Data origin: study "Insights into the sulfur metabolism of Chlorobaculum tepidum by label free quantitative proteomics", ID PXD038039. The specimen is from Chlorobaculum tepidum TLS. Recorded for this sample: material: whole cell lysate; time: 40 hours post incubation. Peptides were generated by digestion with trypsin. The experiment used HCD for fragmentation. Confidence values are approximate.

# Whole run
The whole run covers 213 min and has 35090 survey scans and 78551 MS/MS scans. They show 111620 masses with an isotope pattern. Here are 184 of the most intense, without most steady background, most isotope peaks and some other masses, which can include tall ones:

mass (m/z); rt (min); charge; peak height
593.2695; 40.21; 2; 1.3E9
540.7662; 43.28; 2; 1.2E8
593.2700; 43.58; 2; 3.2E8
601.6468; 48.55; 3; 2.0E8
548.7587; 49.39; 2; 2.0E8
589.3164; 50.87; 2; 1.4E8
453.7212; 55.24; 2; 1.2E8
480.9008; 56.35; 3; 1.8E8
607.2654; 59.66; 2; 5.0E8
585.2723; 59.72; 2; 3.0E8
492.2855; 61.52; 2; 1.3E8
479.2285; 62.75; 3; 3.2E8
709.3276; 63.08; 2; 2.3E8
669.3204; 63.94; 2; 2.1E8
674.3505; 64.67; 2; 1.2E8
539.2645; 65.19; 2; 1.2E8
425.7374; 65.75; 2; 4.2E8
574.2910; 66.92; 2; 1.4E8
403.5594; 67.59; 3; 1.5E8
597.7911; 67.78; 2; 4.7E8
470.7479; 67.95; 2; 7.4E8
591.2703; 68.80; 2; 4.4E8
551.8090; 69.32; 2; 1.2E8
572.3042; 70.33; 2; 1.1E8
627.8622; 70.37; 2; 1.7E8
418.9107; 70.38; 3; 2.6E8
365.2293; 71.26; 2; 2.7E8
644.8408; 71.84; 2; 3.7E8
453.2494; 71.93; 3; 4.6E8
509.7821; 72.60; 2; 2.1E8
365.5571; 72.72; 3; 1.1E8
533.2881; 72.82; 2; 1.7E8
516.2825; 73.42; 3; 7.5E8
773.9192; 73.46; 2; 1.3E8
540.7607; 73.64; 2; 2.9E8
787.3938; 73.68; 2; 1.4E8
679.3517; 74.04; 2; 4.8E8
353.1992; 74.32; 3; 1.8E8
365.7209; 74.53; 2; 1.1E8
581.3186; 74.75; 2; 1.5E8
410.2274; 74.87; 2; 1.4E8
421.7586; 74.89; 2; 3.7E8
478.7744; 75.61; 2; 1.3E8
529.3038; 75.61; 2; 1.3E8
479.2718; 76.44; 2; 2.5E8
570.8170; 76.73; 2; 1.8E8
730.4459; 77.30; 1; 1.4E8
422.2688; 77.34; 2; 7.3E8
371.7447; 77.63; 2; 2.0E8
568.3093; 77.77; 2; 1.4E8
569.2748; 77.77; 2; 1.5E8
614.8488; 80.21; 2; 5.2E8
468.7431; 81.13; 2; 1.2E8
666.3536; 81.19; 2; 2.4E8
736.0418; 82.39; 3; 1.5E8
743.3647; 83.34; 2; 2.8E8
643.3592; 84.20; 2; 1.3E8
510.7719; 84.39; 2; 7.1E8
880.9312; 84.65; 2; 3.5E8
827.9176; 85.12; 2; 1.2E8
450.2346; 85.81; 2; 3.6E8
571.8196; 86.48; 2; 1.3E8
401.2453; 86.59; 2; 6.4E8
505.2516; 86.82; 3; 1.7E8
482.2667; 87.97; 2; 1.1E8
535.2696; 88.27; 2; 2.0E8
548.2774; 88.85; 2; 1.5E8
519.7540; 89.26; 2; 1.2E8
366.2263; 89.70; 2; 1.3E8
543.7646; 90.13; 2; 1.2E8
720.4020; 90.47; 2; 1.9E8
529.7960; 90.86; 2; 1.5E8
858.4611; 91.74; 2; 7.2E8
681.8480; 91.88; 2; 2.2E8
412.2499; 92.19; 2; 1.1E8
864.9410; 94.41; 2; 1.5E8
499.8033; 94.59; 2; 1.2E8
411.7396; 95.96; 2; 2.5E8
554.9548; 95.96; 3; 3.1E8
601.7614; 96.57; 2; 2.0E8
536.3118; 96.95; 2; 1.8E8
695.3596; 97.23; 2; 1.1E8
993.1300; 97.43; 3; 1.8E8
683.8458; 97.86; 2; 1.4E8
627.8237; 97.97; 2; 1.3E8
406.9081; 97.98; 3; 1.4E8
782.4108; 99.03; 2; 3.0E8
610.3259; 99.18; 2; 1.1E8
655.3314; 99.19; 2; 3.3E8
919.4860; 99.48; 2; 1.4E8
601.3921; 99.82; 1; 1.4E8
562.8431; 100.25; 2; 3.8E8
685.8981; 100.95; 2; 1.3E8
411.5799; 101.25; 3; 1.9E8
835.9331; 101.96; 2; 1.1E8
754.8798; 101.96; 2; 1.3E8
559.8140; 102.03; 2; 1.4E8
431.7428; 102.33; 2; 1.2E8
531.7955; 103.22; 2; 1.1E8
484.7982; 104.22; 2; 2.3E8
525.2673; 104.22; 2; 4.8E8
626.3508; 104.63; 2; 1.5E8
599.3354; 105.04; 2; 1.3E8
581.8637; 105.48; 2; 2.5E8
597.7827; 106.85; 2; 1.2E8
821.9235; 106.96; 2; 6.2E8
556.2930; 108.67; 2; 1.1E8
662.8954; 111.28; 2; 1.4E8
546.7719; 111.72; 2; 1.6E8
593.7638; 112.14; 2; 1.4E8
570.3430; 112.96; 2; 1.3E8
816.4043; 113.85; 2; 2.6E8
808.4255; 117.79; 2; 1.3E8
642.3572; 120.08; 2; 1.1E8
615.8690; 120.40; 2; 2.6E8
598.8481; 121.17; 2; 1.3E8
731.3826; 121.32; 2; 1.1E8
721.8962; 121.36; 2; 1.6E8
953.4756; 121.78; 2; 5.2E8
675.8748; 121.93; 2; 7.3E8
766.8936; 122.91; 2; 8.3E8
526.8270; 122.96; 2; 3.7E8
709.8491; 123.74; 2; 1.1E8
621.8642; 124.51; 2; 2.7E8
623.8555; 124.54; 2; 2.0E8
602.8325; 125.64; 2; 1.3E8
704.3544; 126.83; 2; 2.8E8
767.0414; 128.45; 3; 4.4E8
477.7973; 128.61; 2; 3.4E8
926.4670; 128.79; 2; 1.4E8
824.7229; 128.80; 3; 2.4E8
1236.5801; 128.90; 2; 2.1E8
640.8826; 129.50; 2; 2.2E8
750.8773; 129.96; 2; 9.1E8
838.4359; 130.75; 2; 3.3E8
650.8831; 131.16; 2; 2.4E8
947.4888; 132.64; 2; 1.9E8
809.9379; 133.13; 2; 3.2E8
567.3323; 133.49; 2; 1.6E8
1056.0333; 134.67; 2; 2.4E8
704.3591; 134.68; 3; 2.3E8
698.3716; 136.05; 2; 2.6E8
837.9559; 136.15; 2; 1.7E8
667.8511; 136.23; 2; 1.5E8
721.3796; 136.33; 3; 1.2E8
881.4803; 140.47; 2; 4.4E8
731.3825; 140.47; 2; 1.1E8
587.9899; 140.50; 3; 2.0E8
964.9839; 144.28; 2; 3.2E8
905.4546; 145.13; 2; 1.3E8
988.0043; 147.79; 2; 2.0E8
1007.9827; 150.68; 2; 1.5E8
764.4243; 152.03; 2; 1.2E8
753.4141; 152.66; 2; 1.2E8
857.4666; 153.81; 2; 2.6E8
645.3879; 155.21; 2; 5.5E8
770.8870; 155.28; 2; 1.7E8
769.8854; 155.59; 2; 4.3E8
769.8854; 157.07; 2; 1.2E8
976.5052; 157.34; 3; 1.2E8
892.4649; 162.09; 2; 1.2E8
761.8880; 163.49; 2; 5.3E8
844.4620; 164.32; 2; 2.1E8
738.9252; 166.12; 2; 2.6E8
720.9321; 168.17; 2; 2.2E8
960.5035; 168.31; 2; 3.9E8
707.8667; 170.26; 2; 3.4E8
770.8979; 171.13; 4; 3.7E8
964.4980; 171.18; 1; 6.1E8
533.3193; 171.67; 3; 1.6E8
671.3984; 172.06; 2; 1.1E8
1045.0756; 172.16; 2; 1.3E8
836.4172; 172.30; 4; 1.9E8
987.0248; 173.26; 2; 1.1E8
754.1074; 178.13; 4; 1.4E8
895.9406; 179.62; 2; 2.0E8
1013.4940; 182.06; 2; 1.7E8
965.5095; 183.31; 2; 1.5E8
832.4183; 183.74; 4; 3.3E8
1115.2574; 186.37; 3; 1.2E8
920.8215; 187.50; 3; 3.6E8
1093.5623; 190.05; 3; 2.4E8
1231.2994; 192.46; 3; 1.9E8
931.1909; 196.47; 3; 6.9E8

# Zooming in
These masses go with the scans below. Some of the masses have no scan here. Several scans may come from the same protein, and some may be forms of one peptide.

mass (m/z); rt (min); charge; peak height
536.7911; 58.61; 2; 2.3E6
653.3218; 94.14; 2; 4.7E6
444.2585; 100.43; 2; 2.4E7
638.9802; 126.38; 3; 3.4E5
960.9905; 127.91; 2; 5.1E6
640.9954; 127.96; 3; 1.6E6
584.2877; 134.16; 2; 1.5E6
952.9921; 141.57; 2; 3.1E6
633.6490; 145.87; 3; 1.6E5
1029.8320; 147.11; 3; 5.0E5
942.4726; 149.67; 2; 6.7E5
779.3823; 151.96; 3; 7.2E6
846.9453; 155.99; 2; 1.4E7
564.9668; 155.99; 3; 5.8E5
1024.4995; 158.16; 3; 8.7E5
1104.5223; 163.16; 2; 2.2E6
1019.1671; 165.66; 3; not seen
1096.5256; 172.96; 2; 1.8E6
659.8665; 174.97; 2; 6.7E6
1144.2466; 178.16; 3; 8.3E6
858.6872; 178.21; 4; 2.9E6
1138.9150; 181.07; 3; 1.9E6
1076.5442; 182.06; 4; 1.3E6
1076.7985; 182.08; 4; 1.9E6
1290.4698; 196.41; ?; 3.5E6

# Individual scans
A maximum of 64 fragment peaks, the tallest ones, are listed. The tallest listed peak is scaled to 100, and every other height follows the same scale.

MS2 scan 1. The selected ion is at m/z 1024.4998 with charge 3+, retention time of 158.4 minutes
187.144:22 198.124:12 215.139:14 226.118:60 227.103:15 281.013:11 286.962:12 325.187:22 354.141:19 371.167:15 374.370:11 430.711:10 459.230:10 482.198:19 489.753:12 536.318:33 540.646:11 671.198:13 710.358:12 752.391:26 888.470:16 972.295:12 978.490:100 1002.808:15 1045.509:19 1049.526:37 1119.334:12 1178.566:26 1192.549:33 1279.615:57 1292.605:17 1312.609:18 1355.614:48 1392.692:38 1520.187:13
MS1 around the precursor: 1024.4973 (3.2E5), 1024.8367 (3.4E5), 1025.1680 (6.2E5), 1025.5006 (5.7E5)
Top candidate: TIMGGIHSTFM[+15.9949]YPQVLTEAPETDYVVR, strong, 90%
From: Magnesium-protoporphyrin IX monomethyl ester oxidative cyclase, 66 kDa subunit (bchE, H2VFK1)
Labelled peaks: a2 at 187.144, int PQ-CO at 198.124, b2 at 215.139, int PQ at 226.118, int PE at 227.103, int PQV at 325.187, y8^2 at 489.753, y4 at 536.318, b7 at 710.358, y6 at 752.391, y8 at 978.490, b10 at 1045.509, y9 at 1049.526, y10 at 1178.566, b11 at 1192.549, y11 at 1279.615, b12 at 1355.614, y12 at 1392.692

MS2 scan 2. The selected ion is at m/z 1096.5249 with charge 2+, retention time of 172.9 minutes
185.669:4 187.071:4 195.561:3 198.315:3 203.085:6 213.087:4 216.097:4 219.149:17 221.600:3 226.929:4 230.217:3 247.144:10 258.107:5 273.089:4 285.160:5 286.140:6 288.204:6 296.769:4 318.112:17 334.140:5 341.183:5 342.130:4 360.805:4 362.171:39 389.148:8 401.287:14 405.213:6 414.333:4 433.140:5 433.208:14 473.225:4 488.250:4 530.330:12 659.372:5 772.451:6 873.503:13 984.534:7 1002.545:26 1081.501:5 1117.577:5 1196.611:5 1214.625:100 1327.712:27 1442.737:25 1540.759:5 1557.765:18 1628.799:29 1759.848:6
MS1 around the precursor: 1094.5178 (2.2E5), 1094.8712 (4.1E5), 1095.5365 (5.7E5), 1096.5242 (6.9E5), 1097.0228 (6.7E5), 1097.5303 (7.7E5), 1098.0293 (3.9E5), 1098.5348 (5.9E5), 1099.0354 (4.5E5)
Top candidate: FVDAMADDLPDETIEEIIR, very strong, 99%
From: Magnesium-protoporphyrin IX monomethyl ester oxidative cyclase, 66 kDa subunit (bchE, H2VFK1)
Labelled peaks: int DA at 187.071, int AM at 203.085, int PD at 213.087, a2 at 219.149, b2 at 247.144, int VDA at 286.140, y2 at 288.204, int DAM at 318.112, int PDE at 342.130, b3 at 362.171, int DAMA at 389.148, y3 at 401.287, a4 at 405.213, int MADD at 433.140, b4 at 433.208, int ETIE at 473.225, y4 at 530.330, y5 at 659.372, y6 at 772.451, y7 at 873.503, y8-H2O at 984.534, y8 at 1002.545, y9 at 1117.577, y10-H2O at 1196.611, y10 at 1214.625, y11 at 1327.712, y12 at 1442.737, y13 at 1557.765, y14 at 1628.799, y15 at 1759.848

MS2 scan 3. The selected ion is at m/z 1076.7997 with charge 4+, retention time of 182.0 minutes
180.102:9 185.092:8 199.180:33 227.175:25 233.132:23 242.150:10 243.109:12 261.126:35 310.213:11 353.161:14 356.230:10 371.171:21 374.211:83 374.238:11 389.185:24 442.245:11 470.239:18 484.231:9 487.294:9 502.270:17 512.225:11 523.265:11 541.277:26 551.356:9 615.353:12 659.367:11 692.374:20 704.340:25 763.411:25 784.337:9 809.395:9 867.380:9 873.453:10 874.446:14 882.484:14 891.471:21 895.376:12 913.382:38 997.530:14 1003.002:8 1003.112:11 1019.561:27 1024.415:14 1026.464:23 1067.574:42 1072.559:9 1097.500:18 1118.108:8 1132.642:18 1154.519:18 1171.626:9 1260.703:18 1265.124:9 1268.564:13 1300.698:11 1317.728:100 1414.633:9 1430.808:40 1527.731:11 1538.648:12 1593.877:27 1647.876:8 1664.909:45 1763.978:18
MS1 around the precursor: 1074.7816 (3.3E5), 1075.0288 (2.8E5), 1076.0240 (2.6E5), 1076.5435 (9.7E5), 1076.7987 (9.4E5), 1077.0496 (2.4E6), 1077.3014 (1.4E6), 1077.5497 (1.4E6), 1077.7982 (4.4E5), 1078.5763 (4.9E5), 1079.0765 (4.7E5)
Top candidate: ILM[+15.9949]IQPNYHSGGAEIAGNWTPSWVAYIGGALKQAGFNQVK selected as M+1, strong, 85%; else other, very weak, 15%
From: Magnesium-protoporphyrin IX monomethyl ester oxidative cyclase, 66 kDa subunit (bchE, H2VFK1)
Labelled peaks: int PS at 185.092, a2 at 199.180, b2 at 227.175, int LM[+15.9949]-CO at 233.132, int IQ at 242.150, int NQ at 243.109, int LM[+15.9949] at 261.126, b3-CH4SO at 310.213, int PSW-H2O at 353.161, y3-H2O at 356.230, int PSW at 371.171, b3 at 374.211, y3 at 374.238, int M[+15.9949]IQ at 389.185, int PSWV at 470.239, b4 at 487.294, int LM[+15.9949]IQ at 502.270, int PNYH at 512.225, int PSWVA at 541.277, b5-CH4SO at 551.356, b5 at 615.353, y13^2 at 659.367, y6 at 692.374, int PSWVAY at 704.340, y7 at 763.411, y8-NH3 at 874.446, y17^2 at 882.484, y8 at 891.471, y9 at 1019.561, y20^2 at 1067.574, y21^2 at 1118.108, y10 at 1132.642, y12 at 1260.703, y13-NH3 at 1300.698, y13 at 1317.728, y14 at 1430.808, b14 at 1527.731, y15 at 1593.877, y16-NH3 at 1647.876, y16 at 1664.909, y17 at 1763.978

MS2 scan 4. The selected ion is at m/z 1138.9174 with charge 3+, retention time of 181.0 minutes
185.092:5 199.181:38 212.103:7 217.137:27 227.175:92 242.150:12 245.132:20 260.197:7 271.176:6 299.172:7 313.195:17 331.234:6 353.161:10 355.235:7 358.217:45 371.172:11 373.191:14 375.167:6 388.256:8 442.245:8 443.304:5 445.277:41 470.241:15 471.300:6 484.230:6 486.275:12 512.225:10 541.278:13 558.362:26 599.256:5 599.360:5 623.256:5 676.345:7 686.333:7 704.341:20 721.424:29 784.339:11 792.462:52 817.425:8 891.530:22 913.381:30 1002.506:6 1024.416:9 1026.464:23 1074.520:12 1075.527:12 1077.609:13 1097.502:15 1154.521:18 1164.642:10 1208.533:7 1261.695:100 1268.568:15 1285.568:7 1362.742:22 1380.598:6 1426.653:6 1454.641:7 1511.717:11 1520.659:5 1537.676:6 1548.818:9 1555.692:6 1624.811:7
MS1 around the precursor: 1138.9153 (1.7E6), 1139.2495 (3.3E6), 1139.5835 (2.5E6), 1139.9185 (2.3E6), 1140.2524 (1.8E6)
Top candidate: ILMIQPNYHSGGAEIAGNWTPSWVAYIGGALK, very strong, 99%
From: Magnesium-protoporphyrin IX monomethyl ester oxidative cyclase, 66 kDa subunit (bchE, H2VFK1)
Labelled peaks: int PS at 185.092, a2 at 199.181, int PN at 212.103, int LM-CO at 217.137, b2 at 227.175, int IQ at 242.150, int LM at 245.132, y2 at 260.197, int IGGA at 299.172, y3 at 331.234, int PSW-H2O at 353.161, b3 at 358.217, int PSW at 371.172, int MIQ at 373.191, int PNY at 375.167, y4 at 388.256, a4 at 443.304, y5 at 445.277, int MIQP at 470.241, b4 at 471.300, int LMIQ at 486.275, int PNYH at 512.225, int PSWVA at 541.278, y6 at 558.362, int PNYHS at 599.256, b5 at 599.360, int PSWVAY at 704.341, y7 at 721.424, y8 at 792.462, y9 at 891.530, y10 at 1077.609, y11 at 1164.642, y12 at 1261.695, y13 at 1362.742, y14 at 1548.818, b15 at 1624.811

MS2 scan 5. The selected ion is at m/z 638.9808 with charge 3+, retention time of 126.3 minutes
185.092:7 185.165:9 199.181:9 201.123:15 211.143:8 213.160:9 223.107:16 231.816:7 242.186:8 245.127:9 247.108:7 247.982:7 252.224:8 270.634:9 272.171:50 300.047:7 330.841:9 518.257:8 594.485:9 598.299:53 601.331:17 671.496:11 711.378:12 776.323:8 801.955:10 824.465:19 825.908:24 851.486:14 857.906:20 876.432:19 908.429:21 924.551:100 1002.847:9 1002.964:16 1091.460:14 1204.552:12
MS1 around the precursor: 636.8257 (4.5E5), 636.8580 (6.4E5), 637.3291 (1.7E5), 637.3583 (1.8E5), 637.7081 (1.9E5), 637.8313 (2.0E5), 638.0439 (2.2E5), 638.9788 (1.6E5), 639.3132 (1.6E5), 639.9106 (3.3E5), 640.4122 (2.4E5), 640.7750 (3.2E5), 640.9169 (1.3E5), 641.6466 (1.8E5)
Top candidate: VTDIM[+15.9949]RDEDLLP[+15.9949]FYR, very weak, 35%; else other, moderate, 65%
From: Magnesium-protoporphyrin IX monomethyl ester oxidative cyclase, 66 kDa subunit (bchE, H2VFK1), if the peptide is right
Labelled peaks: b2 at 201.123, y4 at 598.299, y5 at 711.378, y6 at 824.465, y13-CH4SO^2 at 825.908, y13^2 at 857.906, y14-CH4SO^2 at 876.432, y14^2 at 908.429, b9 at 1091.460, b10 at 1204.552

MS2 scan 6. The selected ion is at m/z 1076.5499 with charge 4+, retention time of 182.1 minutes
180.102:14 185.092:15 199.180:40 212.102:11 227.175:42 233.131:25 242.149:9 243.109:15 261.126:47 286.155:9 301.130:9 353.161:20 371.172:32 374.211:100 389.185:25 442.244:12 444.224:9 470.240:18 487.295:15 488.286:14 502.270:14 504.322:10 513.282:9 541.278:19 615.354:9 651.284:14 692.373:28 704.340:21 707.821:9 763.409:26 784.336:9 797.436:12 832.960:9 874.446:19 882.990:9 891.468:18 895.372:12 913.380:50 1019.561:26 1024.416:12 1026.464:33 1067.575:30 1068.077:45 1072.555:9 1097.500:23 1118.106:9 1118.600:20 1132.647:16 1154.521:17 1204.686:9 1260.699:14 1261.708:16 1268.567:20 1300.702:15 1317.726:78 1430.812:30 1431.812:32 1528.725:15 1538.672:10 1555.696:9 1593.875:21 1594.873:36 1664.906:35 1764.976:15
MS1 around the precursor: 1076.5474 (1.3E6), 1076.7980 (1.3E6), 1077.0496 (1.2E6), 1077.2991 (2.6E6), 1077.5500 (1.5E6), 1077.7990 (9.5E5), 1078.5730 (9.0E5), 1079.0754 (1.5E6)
Top candidate: ILM[+15.9949]IQPNYHSGGAEIAGNWTPSWVAYIGGALKQAGFNQVK, strong, 90%
From: Magnesium-protoporphyrin IX monomethyl ester oxidative cyclase, 66 kDa subunit (bchE, H2VFK1)
Labelled peaks: int PS at 185.092, a2 at 199.180, int PN at 212.102, b2 at 227.175, int LM[+15.9949]-CO at 233.131, int IQ at 242.149, int NQ at 243.109, int LM[+15.9949] at 261.126, int WV at 286.155, int YH at 301.130, int PSW-H2O at 353.161, int PSW at 371.172, b3 at 374.211, int M[+15.9949]IQ at 389.185, int SWVA at 444.224, int PSWV at 470.240, b4 at 487.295, y4 at 488.286, int LM[+15.9949]IQ at 502.270, int PSWVA at 541.278, b5 at 615.354, y6 at 692.373, int PSWVAY at 704.340, y7 at 763.409, y15^2 at 797.436, y16^2 at 832.960, y8-NH3 at 874.446, y8 at 891.468, y9 at 1019.561, y20^2 at 1067.575, y20^2 13C at 1068.077, y21^2 at 1118.106, y21^2 13C at 1118.600, y10 at 1132.647, y12 at 1260.699, y12 13C at 1261.708, y13-NH3 at 1300.702, y13 at 1317.726, y14 at 1430.812, y14 13C at 1431.812, y15 at 1593.875, y15 13C at 1594.873, y16 at 1664.906

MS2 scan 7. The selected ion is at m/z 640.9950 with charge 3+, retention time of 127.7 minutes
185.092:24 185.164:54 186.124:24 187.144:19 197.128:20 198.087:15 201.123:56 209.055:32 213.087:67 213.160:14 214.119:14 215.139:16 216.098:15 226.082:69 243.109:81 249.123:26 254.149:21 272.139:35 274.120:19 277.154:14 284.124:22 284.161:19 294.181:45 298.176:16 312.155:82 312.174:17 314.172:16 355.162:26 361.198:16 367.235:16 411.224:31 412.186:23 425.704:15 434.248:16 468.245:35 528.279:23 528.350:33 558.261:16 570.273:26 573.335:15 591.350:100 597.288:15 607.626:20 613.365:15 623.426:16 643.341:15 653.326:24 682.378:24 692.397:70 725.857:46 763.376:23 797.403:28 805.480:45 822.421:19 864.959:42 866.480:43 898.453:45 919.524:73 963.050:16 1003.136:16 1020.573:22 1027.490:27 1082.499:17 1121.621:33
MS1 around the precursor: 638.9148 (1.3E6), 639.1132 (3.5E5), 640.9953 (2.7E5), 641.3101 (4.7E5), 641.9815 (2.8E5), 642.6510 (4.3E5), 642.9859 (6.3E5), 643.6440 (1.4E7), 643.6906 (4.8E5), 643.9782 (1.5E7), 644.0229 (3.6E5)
Top candidate: NQPDVVM[+15.9949]TTNITPSIFK, very strong, 99%
From: Magnesium-protoporphyrin IX monomethyl ester oxidative cyclase, 66 kDa subunit (bchE, H2VFK1)
Labelled peaks: b2-NH3 at 226.082, b2 at 243.109, y2-NH3 at 277.154, y2 at 294.181, int PSI at 298.176, int PDV at 312.155, int DVV at 314.172, int PDVV at 411.224, int PDVVM[+15.9949] at 558.261, y5-H2O at 573.335, y5 at 591.350, b6 at 653.326, y6 at 692.397, y7 at 805.480, y8 at 919.524, y9 at 1020.573, y10 at 1121.621

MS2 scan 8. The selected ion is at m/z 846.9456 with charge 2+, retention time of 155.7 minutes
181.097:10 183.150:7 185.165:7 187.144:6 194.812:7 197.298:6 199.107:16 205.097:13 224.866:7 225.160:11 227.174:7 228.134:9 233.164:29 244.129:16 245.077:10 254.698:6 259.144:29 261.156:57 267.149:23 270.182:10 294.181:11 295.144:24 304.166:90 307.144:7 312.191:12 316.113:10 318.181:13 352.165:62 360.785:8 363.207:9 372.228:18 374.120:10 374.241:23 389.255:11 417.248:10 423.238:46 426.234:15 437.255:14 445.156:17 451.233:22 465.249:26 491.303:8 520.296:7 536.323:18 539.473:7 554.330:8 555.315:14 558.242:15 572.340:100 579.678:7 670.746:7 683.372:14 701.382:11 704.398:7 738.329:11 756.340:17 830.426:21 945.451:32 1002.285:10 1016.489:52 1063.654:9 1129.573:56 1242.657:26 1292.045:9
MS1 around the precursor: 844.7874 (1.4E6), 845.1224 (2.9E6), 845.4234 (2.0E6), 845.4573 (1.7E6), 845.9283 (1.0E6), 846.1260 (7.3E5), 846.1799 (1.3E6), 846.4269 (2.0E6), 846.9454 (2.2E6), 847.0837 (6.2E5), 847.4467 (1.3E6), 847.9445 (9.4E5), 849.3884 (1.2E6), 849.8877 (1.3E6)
Top candidate: VGFFILADEEPTINK, very strong, 99%
From: Magnesium-protoporphyrin IX monomethyl ester oxidative cyclase, 66 kDa subunit (bchE, H2VFK1)
Labelled peaks: int PT-H2O at 181.097, int PT at 199.107, int GF at 205.097, int IL at 227.174, int IN at 228.134, y2-NH3 at 244.129, int DE at 245.077, y2 at 261.156, int FF-CO at 267.149, int PTI-H2O at 294.181, int FF at 295.144, b3 at 304.166, int PTI at 312.191, int ADE at 316.113, int GFF at 352.165, int DEE at 374.120, y3 at 374.241, a4 at 423.238, int PTIN at 426.234, int ADEE at 445.156, b4 at 451.233, int GFFI at 465.249, y5-H2O at 554.330, y5-NH3 at 555.315, y5 at 572.340, y6-H2O at 683.372, y6 at 701.382, y7 at 830.426, y8 at 945.451, y9 at 1016.489, y10 at 1129.573, y11 at 1242.657

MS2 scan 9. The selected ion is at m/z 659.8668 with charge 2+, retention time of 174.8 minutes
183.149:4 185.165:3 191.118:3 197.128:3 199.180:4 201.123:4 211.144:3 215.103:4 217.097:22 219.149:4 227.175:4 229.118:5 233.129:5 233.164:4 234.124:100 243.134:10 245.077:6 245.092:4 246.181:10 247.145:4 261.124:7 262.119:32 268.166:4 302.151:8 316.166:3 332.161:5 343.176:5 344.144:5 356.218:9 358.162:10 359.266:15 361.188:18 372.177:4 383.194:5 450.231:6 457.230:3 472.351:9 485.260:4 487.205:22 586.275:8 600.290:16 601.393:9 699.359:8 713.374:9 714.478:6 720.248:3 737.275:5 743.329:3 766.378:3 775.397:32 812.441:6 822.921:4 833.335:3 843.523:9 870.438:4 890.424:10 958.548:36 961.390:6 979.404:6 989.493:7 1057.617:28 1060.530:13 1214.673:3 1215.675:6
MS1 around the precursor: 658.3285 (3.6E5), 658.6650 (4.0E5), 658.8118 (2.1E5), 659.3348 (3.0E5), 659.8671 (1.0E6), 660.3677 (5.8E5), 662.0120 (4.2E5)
Top candidate: NFVDEIEILVK, very strong, 99%
From: Magnesium-protoporphyrin IX monomethyl ester oxidative cyclase, 66 kDa subunit (bchE, H2VFK1)
Labelled peaks: int IL-CO at 199.180, int VD at 215.103, int FV-CO at 219.149, int IL at 227.175, a2 at 234.124, int EI at 243.134, int DE at 245.077, b2-NH3 at 245.092, y2 at 246.181, int FV at 247.145, b2 at 262.119, b3-H2O at 343.176, int VDE at 344.144, int IEI at 356.218, int DEI at 358.162, y3 at 359.266, b3 at 361.188, int EIE at 372.177, int VDEI at 457.230, y4 at 472.351, int EIEI at 485.260, int DEIE at 487.205, y5 at 601.393, y6 at 714.478, y7 at 843.523, y8 at 958.548, y9 at 1057.617

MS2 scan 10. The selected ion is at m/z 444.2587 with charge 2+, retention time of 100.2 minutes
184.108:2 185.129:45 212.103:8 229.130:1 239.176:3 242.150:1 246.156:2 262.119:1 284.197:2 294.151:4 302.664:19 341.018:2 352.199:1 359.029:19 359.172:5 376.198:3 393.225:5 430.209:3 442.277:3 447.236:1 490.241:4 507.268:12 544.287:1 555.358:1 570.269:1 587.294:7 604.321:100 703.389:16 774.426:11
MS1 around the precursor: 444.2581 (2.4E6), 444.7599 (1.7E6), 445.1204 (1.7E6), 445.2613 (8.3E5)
Top candidate: LAVPNFAR, very strong, 99%
From: Magnesium-protoporphyrin IX monomethyl ester oxidative cyclase, 66 kDa subunit (bchE, H2VFK1)
Labelled peaks: int PN-CO at 184.108, b2 at 185.129, int PN at 212.103, y2-NH3 at 229.130, y2 at 246.156, int NF at 262.119, b3 at 284.197, y5-NH3^2 at 294.151, y5^2 at 302.664, y6^2 at 352.199, int PNF at 359.172, y3-NH3 at 376.198, y3 at 393.225, int PNFA at 430.209, y4-NH3 at 490.241, y4 at 507.268, y5-NH3 at 587.294, y5 at 604.321, y6 at 703.389, y7 at 774.426

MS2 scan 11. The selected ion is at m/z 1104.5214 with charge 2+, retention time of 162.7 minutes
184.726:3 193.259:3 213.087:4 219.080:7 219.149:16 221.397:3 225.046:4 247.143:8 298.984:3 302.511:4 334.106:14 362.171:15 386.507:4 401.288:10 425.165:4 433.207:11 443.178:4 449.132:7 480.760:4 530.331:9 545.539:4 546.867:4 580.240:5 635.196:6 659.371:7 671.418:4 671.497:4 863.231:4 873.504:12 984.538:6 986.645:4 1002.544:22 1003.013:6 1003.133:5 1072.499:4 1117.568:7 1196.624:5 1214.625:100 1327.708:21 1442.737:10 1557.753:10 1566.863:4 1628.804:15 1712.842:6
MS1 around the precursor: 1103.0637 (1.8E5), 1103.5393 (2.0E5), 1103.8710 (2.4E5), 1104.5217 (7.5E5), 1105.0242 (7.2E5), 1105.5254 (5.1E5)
Against scan 2, this peptide measures about 15.99 Da heavier. The peaks in common include that scan's y7, y8, y9, y10, y11, y12, y13 and y14.
Top candidate: FVDAM[+15.9949]ADDLPDETIEEIIR, very strong, 99%
From: Magnesium-protoporphyrin IX monomethyl ester oxidative cyclase, 66 kDa subunit (bchE, H2VFK1)
Labelled peaks: int PD at 213.087, int AM[+15.9949] at 219.080, a2 at 219.149, b2 at 247.143, int DAM[+15.9949] at 334.106, b3 at 362.171, y3 at 401.288, b4 at 433.207, int PDET at 443.178, int M[+15.9949]ADD at 449.132, y4 at 530.331, b5 at 580.240, y5 at 659.371, y7 at 873.504, y8-H2O at 984.538, y8 at 1002.544, y9 at 1117.568, y10-H2O at 1196.624, y10 at 1214.625, y11 at 1327.708, y12 at 1442.737, y13 at 1557.753, y14 at 1628.804

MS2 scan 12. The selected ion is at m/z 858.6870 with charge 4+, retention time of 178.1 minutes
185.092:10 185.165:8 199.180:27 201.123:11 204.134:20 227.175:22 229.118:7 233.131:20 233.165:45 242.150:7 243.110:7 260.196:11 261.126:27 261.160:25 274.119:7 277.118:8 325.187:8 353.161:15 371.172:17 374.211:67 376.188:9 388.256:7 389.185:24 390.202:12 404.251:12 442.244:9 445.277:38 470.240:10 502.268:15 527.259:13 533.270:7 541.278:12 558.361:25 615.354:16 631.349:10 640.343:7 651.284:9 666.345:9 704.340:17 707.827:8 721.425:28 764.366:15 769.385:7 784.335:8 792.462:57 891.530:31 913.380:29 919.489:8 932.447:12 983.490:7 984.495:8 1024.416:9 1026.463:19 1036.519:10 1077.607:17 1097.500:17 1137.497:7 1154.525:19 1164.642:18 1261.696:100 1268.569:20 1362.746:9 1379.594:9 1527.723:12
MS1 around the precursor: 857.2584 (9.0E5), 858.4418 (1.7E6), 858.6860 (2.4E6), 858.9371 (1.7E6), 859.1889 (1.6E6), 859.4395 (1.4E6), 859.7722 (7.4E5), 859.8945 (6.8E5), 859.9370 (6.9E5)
Top candidate: ILM[+15.9949]IQPNYHSGGAEIAGNWTPSWVAYIGGALK selected as M+1, strong, 85%; else other, very weak, 15%
From: Magnesium-protoporphyrin IX monomethyl ester oxidative cyclase, 66 kDa subunit (bchE, H2VFK1)
Labelled peaks: int PS at 185.092, a2 at 199.180, b2 at 227.175, int LM[+15.9949]-CO at 233.131, int IQ at 242.150, int AGN at 243.110, y2 at 260.196, int LM[+15.9949] at 261.126, int SW at 274.119, int PSW-H2O at 353.161, int PSW at 371.172, b3 at 374.211, y4 at 388.256, int M[+15.9949]IQ at 389.185, y5 at 445.277, int PSWV at 470.240, int LM[+15.9949]IQ at 502.268, int PSWVA at 541.278, y6 at 558.361, b5 at 615.354, y12^2 at 631.349, int PSWVAY at 704.340, y7 at 721.425, b14^2 at 764.366, y8 at 792.462, y9 at 891.530, y10 at 1077.607, y11 at 1164.642, y12 at 1261.696, y13 at 1362.746, b14 at 1527.723

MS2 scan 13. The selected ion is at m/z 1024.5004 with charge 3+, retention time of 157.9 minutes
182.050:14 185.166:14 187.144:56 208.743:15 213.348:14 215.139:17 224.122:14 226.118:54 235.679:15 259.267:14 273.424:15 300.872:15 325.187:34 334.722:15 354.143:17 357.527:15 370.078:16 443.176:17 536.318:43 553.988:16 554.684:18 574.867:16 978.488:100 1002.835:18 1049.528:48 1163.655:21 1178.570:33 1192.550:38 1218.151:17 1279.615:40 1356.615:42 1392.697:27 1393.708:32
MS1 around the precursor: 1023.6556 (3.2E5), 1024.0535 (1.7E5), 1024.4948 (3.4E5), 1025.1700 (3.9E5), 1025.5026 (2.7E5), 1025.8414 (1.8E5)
Same precursor as scan 1. The peaks in common include that scan's b2, b11, y4, y8, y9, y10, y11 and y12.
Top candidate: TIMGGIHSTFM[+15.9949]YPQVLTEAPETDYVVR, weak, 50%; else TIM[+15.9949]GGIHSTFMYPQVLTEAPETDYVVR, weak, 40%
From: Magnesium-protoporphyrin IX monomethyl ester oxidative cyclase, 66 kDa subunit (bchE, H2VFK1)
Labelled peaks (first sequence): a2 at 187.144, b2 at 215.139, int PQ at 226.118, int PQV at 325.187, int PETD at 443.176, y4 at 536.318, y8 at 978.488, y9 at 1049.528, y10 at 1178.570, b11 at 1192.550, y11 at 1279.615, y12 at 1392.697, y12 13C at 1393.708

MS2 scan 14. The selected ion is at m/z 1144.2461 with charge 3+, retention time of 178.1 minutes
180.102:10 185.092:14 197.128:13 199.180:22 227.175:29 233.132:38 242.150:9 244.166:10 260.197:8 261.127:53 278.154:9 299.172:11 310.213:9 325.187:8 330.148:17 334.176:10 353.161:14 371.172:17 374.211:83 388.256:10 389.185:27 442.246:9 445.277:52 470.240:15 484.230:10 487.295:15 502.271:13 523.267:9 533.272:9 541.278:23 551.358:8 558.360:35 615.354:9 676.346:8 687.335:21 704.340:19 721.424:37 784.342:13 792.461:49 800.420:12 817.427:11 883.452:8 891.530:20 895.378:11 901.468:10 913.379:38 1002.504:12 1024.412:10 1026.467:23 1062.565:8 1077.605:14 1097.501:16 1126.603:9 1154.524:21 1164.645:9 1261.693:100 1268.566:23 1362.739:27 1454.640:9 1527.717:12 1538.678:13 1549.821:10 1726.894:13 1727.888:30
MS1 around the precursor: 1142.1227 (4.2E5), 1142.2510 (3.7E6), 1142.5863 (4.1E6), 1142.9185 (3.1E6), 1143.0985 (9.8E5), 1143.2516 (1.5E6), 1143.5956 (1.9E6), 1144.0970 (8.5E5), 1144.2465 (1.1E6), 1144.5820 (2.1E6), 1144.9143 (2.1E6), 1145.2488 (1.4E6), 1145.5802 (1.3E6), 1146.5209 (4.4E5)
Compared with scan 4, this peptide measures about 15.99 Da heavier. Shared peaks include scan 4's y6, y7, y8, y9, y10, y11, y12 and y13. Shifted by that mass: scan 4's b3 to 374.211, b4 to 487.295, b5 to 615.354.
Top candidate: ILM[+15.9949]IQPNYHSGGAEIAGNWTPSWVAYIGGALK, very strong, 99%
From: Magnesium-protoporphyrin IX monomethyl ester oxidative cyclase, 66 kDa subunit (bchE, H2VFK1)
Labelled peaks: int PS at 185.092, a2 at 199.180, b2 at 227.175, int LM[+15.9949]-CO at 233.132, int IQ at 242.150, y2 at 260.197, int LM[+15.9949] at 261.127, int IGGA at 299.172, b3-CH4SO at 310.213, int VAY at 334.176, int PSW-H2O at 353.161, int PSW at 371.172, b3 at 374.211, y4 at 388.256, int M[+15.9949]IQ at 389.185, y5 at 445.277, int PSWV at 470.240, b4 at 487.295, int LM[+15.9949]IQ at 502.271, int PSWVA at 541.278, b5-CH4SO at 551.358, y6 at 558.360, b5 at 615.354, int PSWVAY at 704.340, y7 at 721.424, y8 at 792.461, y9 at 891.530, y10 at 1077.605, y11 at 1164.645, y12 at 1261.693, y13 at 1362.739, b14 at 1527.717

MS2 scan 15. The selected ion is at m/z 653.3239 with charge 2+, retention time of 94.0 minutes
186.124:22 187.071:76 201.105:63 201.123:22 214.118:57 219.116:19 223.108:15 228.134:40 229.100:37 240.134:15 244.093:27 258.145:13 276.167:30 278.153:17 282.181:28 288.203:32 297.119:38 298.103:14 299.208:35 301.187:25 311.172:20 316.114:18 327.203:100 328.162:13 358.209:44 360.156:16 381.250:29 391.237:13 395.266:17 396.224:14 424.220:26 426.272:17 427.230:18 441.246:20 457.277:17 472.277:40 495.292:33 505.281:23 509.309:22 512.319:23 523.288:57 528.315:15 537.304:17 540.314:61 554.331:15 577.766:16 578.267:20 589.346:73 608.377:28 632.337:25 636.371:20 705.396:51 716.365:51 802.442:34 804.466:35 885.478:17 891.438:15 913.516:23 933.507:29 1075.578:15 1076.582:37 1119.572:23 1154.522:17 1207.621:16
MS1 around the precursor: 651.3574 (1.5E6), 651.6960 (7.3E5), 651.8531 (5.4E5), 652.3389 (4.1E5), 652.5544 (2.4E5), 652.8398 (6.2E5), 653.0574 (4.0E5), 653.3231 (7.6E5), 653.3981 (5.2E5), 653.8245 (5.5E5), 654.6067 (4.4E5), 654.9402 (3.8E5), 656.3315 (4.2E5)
Top candidate: GEGEEVTVNLMK, very strong, 99%
From: Magnesium-protoporphyrin IX monomethyl ester oxidative cyclase, 66 kDa subunit (bchE, H2VFK1)
Labelled peaks: b2 at 187.071, b3 at 244.093, y2 at 278.153, y3 at 391.237, y4 at 505.281, y6 at 705.396, y7 at 804.466, y8 at 933.507, y10 at 1119.572

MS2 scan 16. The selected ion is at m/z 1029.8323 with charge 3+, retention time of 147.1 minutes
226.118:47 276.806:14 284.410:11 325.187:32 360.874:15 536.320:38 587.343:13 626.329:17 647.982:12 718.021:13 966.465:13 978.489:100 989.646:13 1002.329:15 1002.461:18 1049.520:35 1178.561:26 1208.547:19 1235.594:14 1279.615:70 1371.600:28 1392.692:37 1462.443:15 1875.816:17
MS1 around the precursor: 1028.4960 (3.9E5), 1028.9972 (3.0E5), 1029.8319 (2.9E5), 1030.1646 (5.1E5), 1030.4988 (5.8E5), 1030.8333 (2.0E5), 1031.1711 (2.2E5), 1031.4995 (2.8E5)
Compared with scan 1, this peptide measures about 16.00 Da heavier. Recurring here: scan 1's y4, y8, y9, y10, y11 and y12. Shifted by that mass: that scan's b11 to 1208.547, b12 to 1371.600.
Top candidate: TIM[+15.9949]GGIHSTFM[+15.9949]YPQVLTEAPETDYVVR, strong, 90%
From: Magnesium-protoporphyrin IX monomethyl ester oxidative cyclase, 66 kDa subunit (bchE, H2VFK1)
Labelled peaks: int PQ at 226.118, int PQV at 325.187, y4 at 536.320, y8 at 978.489, y9 at 1049.520, y10 at 1178.561, b11 at 1208.547, y11 at 1279.615, b12 at 1371.600, y12 at 1392.692

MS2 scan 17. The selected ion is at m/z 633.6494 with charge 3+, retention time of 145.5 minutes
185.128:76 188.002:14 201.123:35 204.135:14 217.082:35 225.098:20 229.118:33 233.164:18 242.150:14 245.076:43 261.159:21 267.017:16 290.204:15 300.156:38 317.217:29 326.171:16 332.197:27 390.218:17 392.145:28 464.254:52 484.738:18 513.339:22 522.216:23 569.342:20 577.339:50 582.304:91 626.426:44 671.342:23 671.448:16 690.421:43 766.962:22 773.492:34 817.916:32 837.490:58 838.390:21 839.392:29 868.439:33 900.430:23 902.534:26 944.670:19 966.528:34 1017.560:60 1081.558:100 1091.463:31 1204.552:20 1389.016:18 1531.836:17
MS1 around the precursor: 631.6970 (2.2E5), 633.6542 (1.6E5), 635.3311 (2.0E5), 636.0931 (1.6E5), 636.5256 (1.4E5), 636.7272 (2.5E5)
Top candidate: VTDIM[+15.9949]RDEDLLPFYR, strong, 90%
From: Magnesium-protoporphyrin IX monomethyl ester oxidative cyclase, 66 kDa subunit (bchE, H2VFK1)
Labelled peaks: b2 at 201.123, y4 at 582.304, y14-CH4SO^2 at 868.439, y14^2 at 900.430, b9 at 1091.463, b10 at 1204.552
Probably co-isolated: ALDEFIIM[+15.9949]GIK (2+), giving b2 at 185.128, b3 at 300.156, y3 at 317.217, y4 at 464.254, y5 at 577.339, y6 at 690.421, y7 at 837.490, y8 at 966.528, y9 at 1081.558

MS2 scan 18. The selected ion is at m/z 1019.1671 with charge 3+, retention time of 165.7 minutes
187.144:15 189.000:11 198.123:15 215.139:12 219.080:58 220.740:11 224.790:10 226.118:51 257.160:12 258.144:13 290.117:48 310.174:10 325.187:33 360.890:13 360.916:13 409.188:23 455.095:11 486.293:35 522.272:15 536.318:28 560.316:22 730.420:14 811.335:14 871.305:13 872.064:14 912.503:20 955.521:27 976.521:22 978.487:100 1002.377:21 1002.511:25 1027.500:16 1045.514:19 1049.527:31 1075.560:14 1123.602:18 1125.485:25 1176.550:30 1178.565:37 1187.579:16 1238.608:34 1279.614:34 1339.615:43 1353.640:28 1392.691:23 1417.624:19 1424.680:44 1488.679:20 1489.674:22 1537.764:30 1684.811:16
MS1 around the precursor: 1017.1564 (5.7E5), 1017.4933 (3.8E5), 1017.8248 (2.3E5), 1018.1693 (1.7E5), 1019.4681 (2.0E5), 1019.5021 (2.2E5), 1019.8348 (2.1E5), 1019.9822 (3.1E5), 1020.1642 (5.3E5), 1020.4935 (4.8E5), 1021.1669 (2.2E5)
Against scan 1, this peptide measures about 16.00 Da lighter. Shared peaks include that scan's b2, b10, y4, y8, y9, y10, y11 and y12. Shifted by that mass: scan 1's b11 to 1176.550, b12 to 1339.615.
Top candidate: TIMGGIHSTFMYPQVLTEAPETDYVVR, strong, 90%
From: Magnesium-protoporphyrin IX monomethyl ester oxidative cyclase, 66 kDa subunit (bchE, H2VFK1)
Labelled peaks: a2 at 187.144, b2 at 215.139, y2-NH3 at 257.160, int PQV at 325.187, y4 at 536.318, y8 at 978.487, b10-H2O at 1027.500, b10 at 1045.514, y9 at 1049.527, b11 at 1176.550, y10 at 1178.565, y11 at 1279.614, b12 at 1339.615, y12 at 1392.691

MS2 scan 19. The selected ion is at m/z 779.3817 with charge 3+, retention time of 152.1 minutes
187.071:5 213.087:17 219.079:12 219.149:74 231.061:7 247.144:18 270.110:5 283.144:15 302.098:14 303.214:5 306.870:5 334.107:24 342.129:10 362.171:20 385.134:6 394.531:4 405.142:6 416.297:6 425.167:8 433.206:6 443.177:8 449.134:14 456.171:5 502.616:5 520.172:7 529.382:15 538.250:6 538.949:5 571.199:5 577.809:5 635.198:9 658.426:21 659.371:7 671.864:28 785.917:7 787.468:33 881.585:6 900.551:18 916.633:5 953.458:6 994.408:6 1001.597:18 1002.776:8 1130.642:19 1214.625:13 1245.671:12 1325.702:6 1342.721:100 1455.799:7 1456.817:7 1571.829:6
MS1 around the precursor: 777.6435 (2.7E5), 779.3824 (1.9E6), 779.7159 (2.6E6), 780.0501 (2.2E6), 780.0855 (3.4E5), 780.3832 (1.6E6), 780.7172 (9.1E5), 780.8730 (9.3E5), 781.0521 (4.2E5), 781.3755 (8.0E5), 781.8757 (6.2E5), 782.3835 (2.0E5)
Against scan 11, this peptide measures about 128.10 Da heavier. Recurring here: that scan's b2, b3 and b4. Shifted by that mass: scan 11's y3 to 529.382 (y4 here), y4 to 658.426 (y5 here), y5 to 787.468 (y6 here), y7 to 1001.597 (y8 here), y8 to 1130.642 (y9 here).
Top candidate: FVDAM[+15.9949]ADDLPDETIEEIIRK, very strong, 99%
From: Magnesium-protoporphyrin IX monomethyl ester oxidative cyclase, 66 kDa subunit (bchE, H2VFK1)
Labelled peaks: int DA at 187.071, int PD at 213.087, int AM[+15.9949] at 219.079, a2 at 219.149, int DD at 231.061, b2 at 247.144, int ADD at 302.098, y2 at 303.214, int DAM[+15.9949] at 334.107, int PDE at 342.129, b3 at 362.171, int DAM[+15.9949]A at 405.142, y3 at 416.297, b4 at 433.206, int PDET at 443.177, int M[+15.9949]ADD at 449.134, y4 at 529.382, y5 at 658.426, y11^2 at 671.864, y13^2 at 785.917, y6 at 787.468, y7 at 900.551, y8 at 1001.597, y9 at 1130.642, y10 at 1245.671, y11-NH3 at 1325.702, y11 at 1342.721, y12 at 1455.799

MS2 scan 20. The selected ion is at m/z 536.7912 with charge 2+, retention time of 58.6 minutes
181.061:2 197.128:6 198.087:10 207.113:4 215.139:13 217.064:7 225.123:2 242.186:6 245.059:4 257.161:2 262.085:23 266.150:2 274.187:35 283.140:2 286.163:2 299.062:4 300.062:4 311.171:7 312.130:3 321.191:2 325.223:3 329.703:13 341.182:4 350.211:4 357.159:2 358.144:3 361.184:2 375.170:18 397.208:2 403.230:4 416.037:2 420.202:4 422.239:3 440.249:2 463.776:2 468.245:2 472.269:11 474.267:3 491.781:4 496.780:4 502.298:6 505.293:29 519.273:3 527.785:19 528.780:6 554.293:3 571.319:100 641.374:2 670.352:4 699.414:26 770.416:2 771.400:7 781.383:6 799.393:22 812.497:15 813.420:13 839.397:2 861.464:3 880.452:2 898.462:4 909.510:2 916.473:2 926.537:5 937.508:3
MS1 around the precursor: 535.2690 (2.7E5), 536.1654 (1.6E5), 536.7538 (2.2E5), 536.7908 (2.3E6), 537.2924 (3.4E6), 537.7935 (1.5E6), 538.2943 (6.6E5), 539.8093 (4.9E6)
Top candidate: ELGDRVEVR, very strong, 99%
From: Magnesium-protoporphyrin IX monomethyl ester oxidative cyclase, 66 kDa subunit (bchE, H2VFK1)
Labelled peaks: a2 at 215.139, b2-H2O at 225.123, y2-NH3 at 257.161, y2 at 274.187, y5-NH3^2 at 321.191, y5^2 at 329.703, y3 at 403.230, y8^2 at 472.269, y4 at 502.298, precursor-H2O^2 at 527.785, y5-NH3 at 641.374, b6 at 670.352, a7 at 771.400, b7-H2O at 781.383, b7 at 799.393, y7-NH3 at 813.420, b8-H2O at 880.452, b8 at 898.462

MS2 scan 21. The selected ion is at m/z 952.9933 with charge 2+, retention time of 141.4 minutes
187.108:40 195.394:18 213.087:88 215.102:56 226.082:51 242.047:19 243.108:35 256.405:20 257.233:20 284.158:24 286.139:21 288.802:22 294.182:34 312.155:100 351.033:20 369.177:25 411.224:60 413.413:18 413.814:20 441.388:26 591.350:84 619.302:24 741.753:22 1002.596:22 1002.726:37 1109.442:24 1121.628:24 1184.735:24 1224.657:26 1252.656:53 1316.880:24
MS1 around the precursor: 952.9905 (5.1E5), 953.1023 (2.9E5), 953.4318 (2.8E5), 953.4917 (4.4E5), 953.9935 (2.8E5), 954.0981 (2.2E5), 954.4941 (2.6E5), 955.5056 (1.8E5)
Against scan 7, the neutral mass is about 15.99 Da lighter. Recurring here: scan 7's b2, y2, y5 and y10.
Top candidate: NQPDVVMTTNITPSIFK, strong, 90%
From: Magnesium-protoporphyrin IX monomethyl ester oxidative cyclase, 66 kDa subunit (bchE, H2VFK1)
Labelled peaks: b2-NH3 at 226.082, b2 at 243.108, int TPS at 286.139, y2 at 294.182, int PDV at 312.155, int PDVV at 411.224, y5 at 591.350, y10 at 1121.628, y11 at 1252.656

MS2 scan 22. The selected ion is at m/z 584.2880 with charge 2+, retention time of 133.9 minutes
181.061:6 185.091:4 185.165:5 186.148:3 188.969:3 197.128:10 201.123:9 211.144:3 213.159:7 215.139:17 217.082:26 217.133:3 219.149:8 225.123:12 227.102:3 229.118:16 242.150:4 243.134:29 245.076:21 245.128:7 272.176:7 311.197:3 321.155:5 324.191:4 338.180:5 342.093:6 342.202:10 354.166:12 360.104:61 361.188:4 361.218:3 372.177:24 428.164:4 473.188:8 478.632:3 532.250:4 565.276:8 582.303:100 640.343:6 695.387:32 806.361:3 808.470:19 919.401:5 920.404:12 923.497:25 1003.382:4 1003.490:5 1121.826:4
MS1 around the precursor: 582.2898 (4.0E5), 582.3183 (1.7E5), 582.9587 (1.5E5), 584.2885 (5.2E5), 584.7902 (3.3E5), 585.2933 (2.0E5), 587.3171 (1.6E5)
Relative to scan 17, this peptide measures about 731.36 Da lighter. The peaks in common include that scan's y4. Shifted by that mass: that scan's b9 to 360.104 (b3 here), b10 to 473.188 (b4 here).
Top candidate: DEDLLPFYR, very strong, 99%
From: Magnesium-protoporphyrin IX monomethyl ester oxidative cyclase, 66 kDa subunit (bchE, H2VFK1)
Labelled peaks: int DL-CO at 201.123, int LP at 211.144, a2 at 217.082, int PF-CO at 217.133, int DL at 229.118, b2 at 245.076, int PF at 245.128, y2-NH3 at 321.155, y2 at 338.180, b3-H2O at 342.093, int DLL at 342.202, b3 at 360.104, b4 at 473.188, y4-NH3 at 565.276, y4 at 582.303, y5 at 695.387, y6 at 808.470, y7 at 923.497

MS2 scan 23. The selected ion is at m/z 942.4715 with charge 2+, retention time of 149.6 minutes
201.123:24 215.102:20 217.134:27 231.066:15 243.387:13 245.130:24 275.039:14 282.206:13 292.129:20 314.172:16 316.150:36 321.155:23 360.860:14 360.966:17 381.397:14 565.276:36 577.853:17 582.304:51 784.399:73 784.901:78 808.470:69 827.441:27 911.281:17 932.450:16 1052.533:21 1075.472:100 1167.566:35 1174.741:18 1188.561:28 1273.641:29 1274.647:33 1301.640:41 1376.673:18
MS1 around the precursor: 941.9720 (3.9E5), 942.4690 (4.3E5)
Top candidate: VTDIMRDEDLLPFYR selected as M+1, very strong, 99%
From: Magnesium-protoporphyrin IX monomethyl ester oxidative cyclase, 66 kDa subunit (bchE, H2VFK1)
Labelled peaks: b2 at 201.123, int IM at 245.130, b3 at 316.150, y2-NH3 at 321.155, y4-NH3 at 565.276, y4 at 582.304, y12^2 at 784.399, y12^2 13C at 784.901, y6 at 808.470, y8 at 1052.533, b9 at 1075.472, y9 at 1167.566, b10 at 1188.561, a11 at 1273.641, a11 13C at 1274.647, b11 at 1301.640

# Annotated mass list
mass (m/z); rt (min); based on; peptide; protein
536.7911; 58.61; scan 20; ELGDRVEVR; bchE
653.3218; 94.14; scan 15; GEGEEVTVNLMK; bchE
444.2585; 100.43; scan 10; LAVPNFAR; bchE
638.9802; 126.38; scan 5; VTDIM[+15.9949]RDEDLLP[+15.9949]FYR (only a guess); bchE, if the peptide is right
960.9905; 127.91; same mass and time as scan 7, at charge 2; NQPDVVM[+15.9949]TTNITPSIFK; bchE
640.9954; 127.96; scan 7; NQPDVVM[+15.9949]TTNITPSIFK; bchE
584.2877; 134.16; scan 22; DEDLLPFYR; bchE
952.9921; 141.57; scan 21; NQPDVVMTTNITPSIFK; bchE
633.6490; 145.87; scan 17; VTDIM[+15.9949]RDEDLLPFYR; bchE
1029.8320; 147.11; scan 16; TIM[+15.9949]GGIHSTFM[+15.9949]YPQVLTEAPETDYVVR; bchE
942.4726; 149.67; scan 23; VTDIMRDEDLLPFYR selected as M+1; bchE
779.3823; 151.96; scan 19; FVDAM[+15.9949]ADDLPDETIEEIIRK; bchE
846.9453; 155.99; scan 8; VGFFILADEEPTINK; bchE
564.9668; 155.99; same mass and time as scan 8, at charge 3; VGFFILADEEPTINK; bchE
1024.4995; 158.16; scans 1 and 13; TIMGGIHSTFM[+15.9949]YPQVLTEAPETDYVVR; bchE
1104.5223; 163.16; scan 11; FVDAM[+15.9949]ADDLPDETIEEIIR; bchE
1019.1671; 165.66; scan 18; TIMGGIHSTFMYPQVLTEAPETDYVVR; bchE
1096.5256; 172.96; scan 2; FVDAMADDLPDETIEEIIR; bchE
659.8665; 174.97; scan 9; NFVDEIEILVK; bchE
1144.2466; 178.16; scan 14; ILM[+15.9949]IQPNYHSGGAEIAGNWTPSWVAYIGGALK; bchE
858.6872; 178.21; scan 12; ILM[+15.9949]IQPNYHSGGAEIAGNWTPSWVAYIGGALK selected as M+1; bchE
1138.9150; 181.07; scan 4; ILMIQPNYHSGGAEIAGNWTPSWVAYIGGALK; bchE
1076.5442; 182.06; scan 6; ILM[+15.9949]IQPNYHSGGAEIAGNWTPSWVAYIGGALKQAGFNQVK; bchE
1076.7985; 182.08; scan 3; ILM[+15.9949]IQPNYHSGGAEIAGNWTPSWVAYIGGALKQAGFNQVK selected as M+1; bchE
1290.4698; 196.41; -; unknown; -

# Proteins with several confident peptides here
- Scans 1, 2, 3, 4, 6, 7, 8, 9, 10, 11, 12, 13, 14, 15, 16, 17, 18, 19, 20, 21, 22 and 23: 13 peptides of Magnesium-protoporphyrin IX monomethyl ester oxidative cyclase, 66 kDa subunit (bchE, H2VFK1). These scans cover residues 3-79, 96-134, 196-203, 228-238, 242-256, 281-295 and 387-395 of its 546 residues. Scan 5 may belong here too.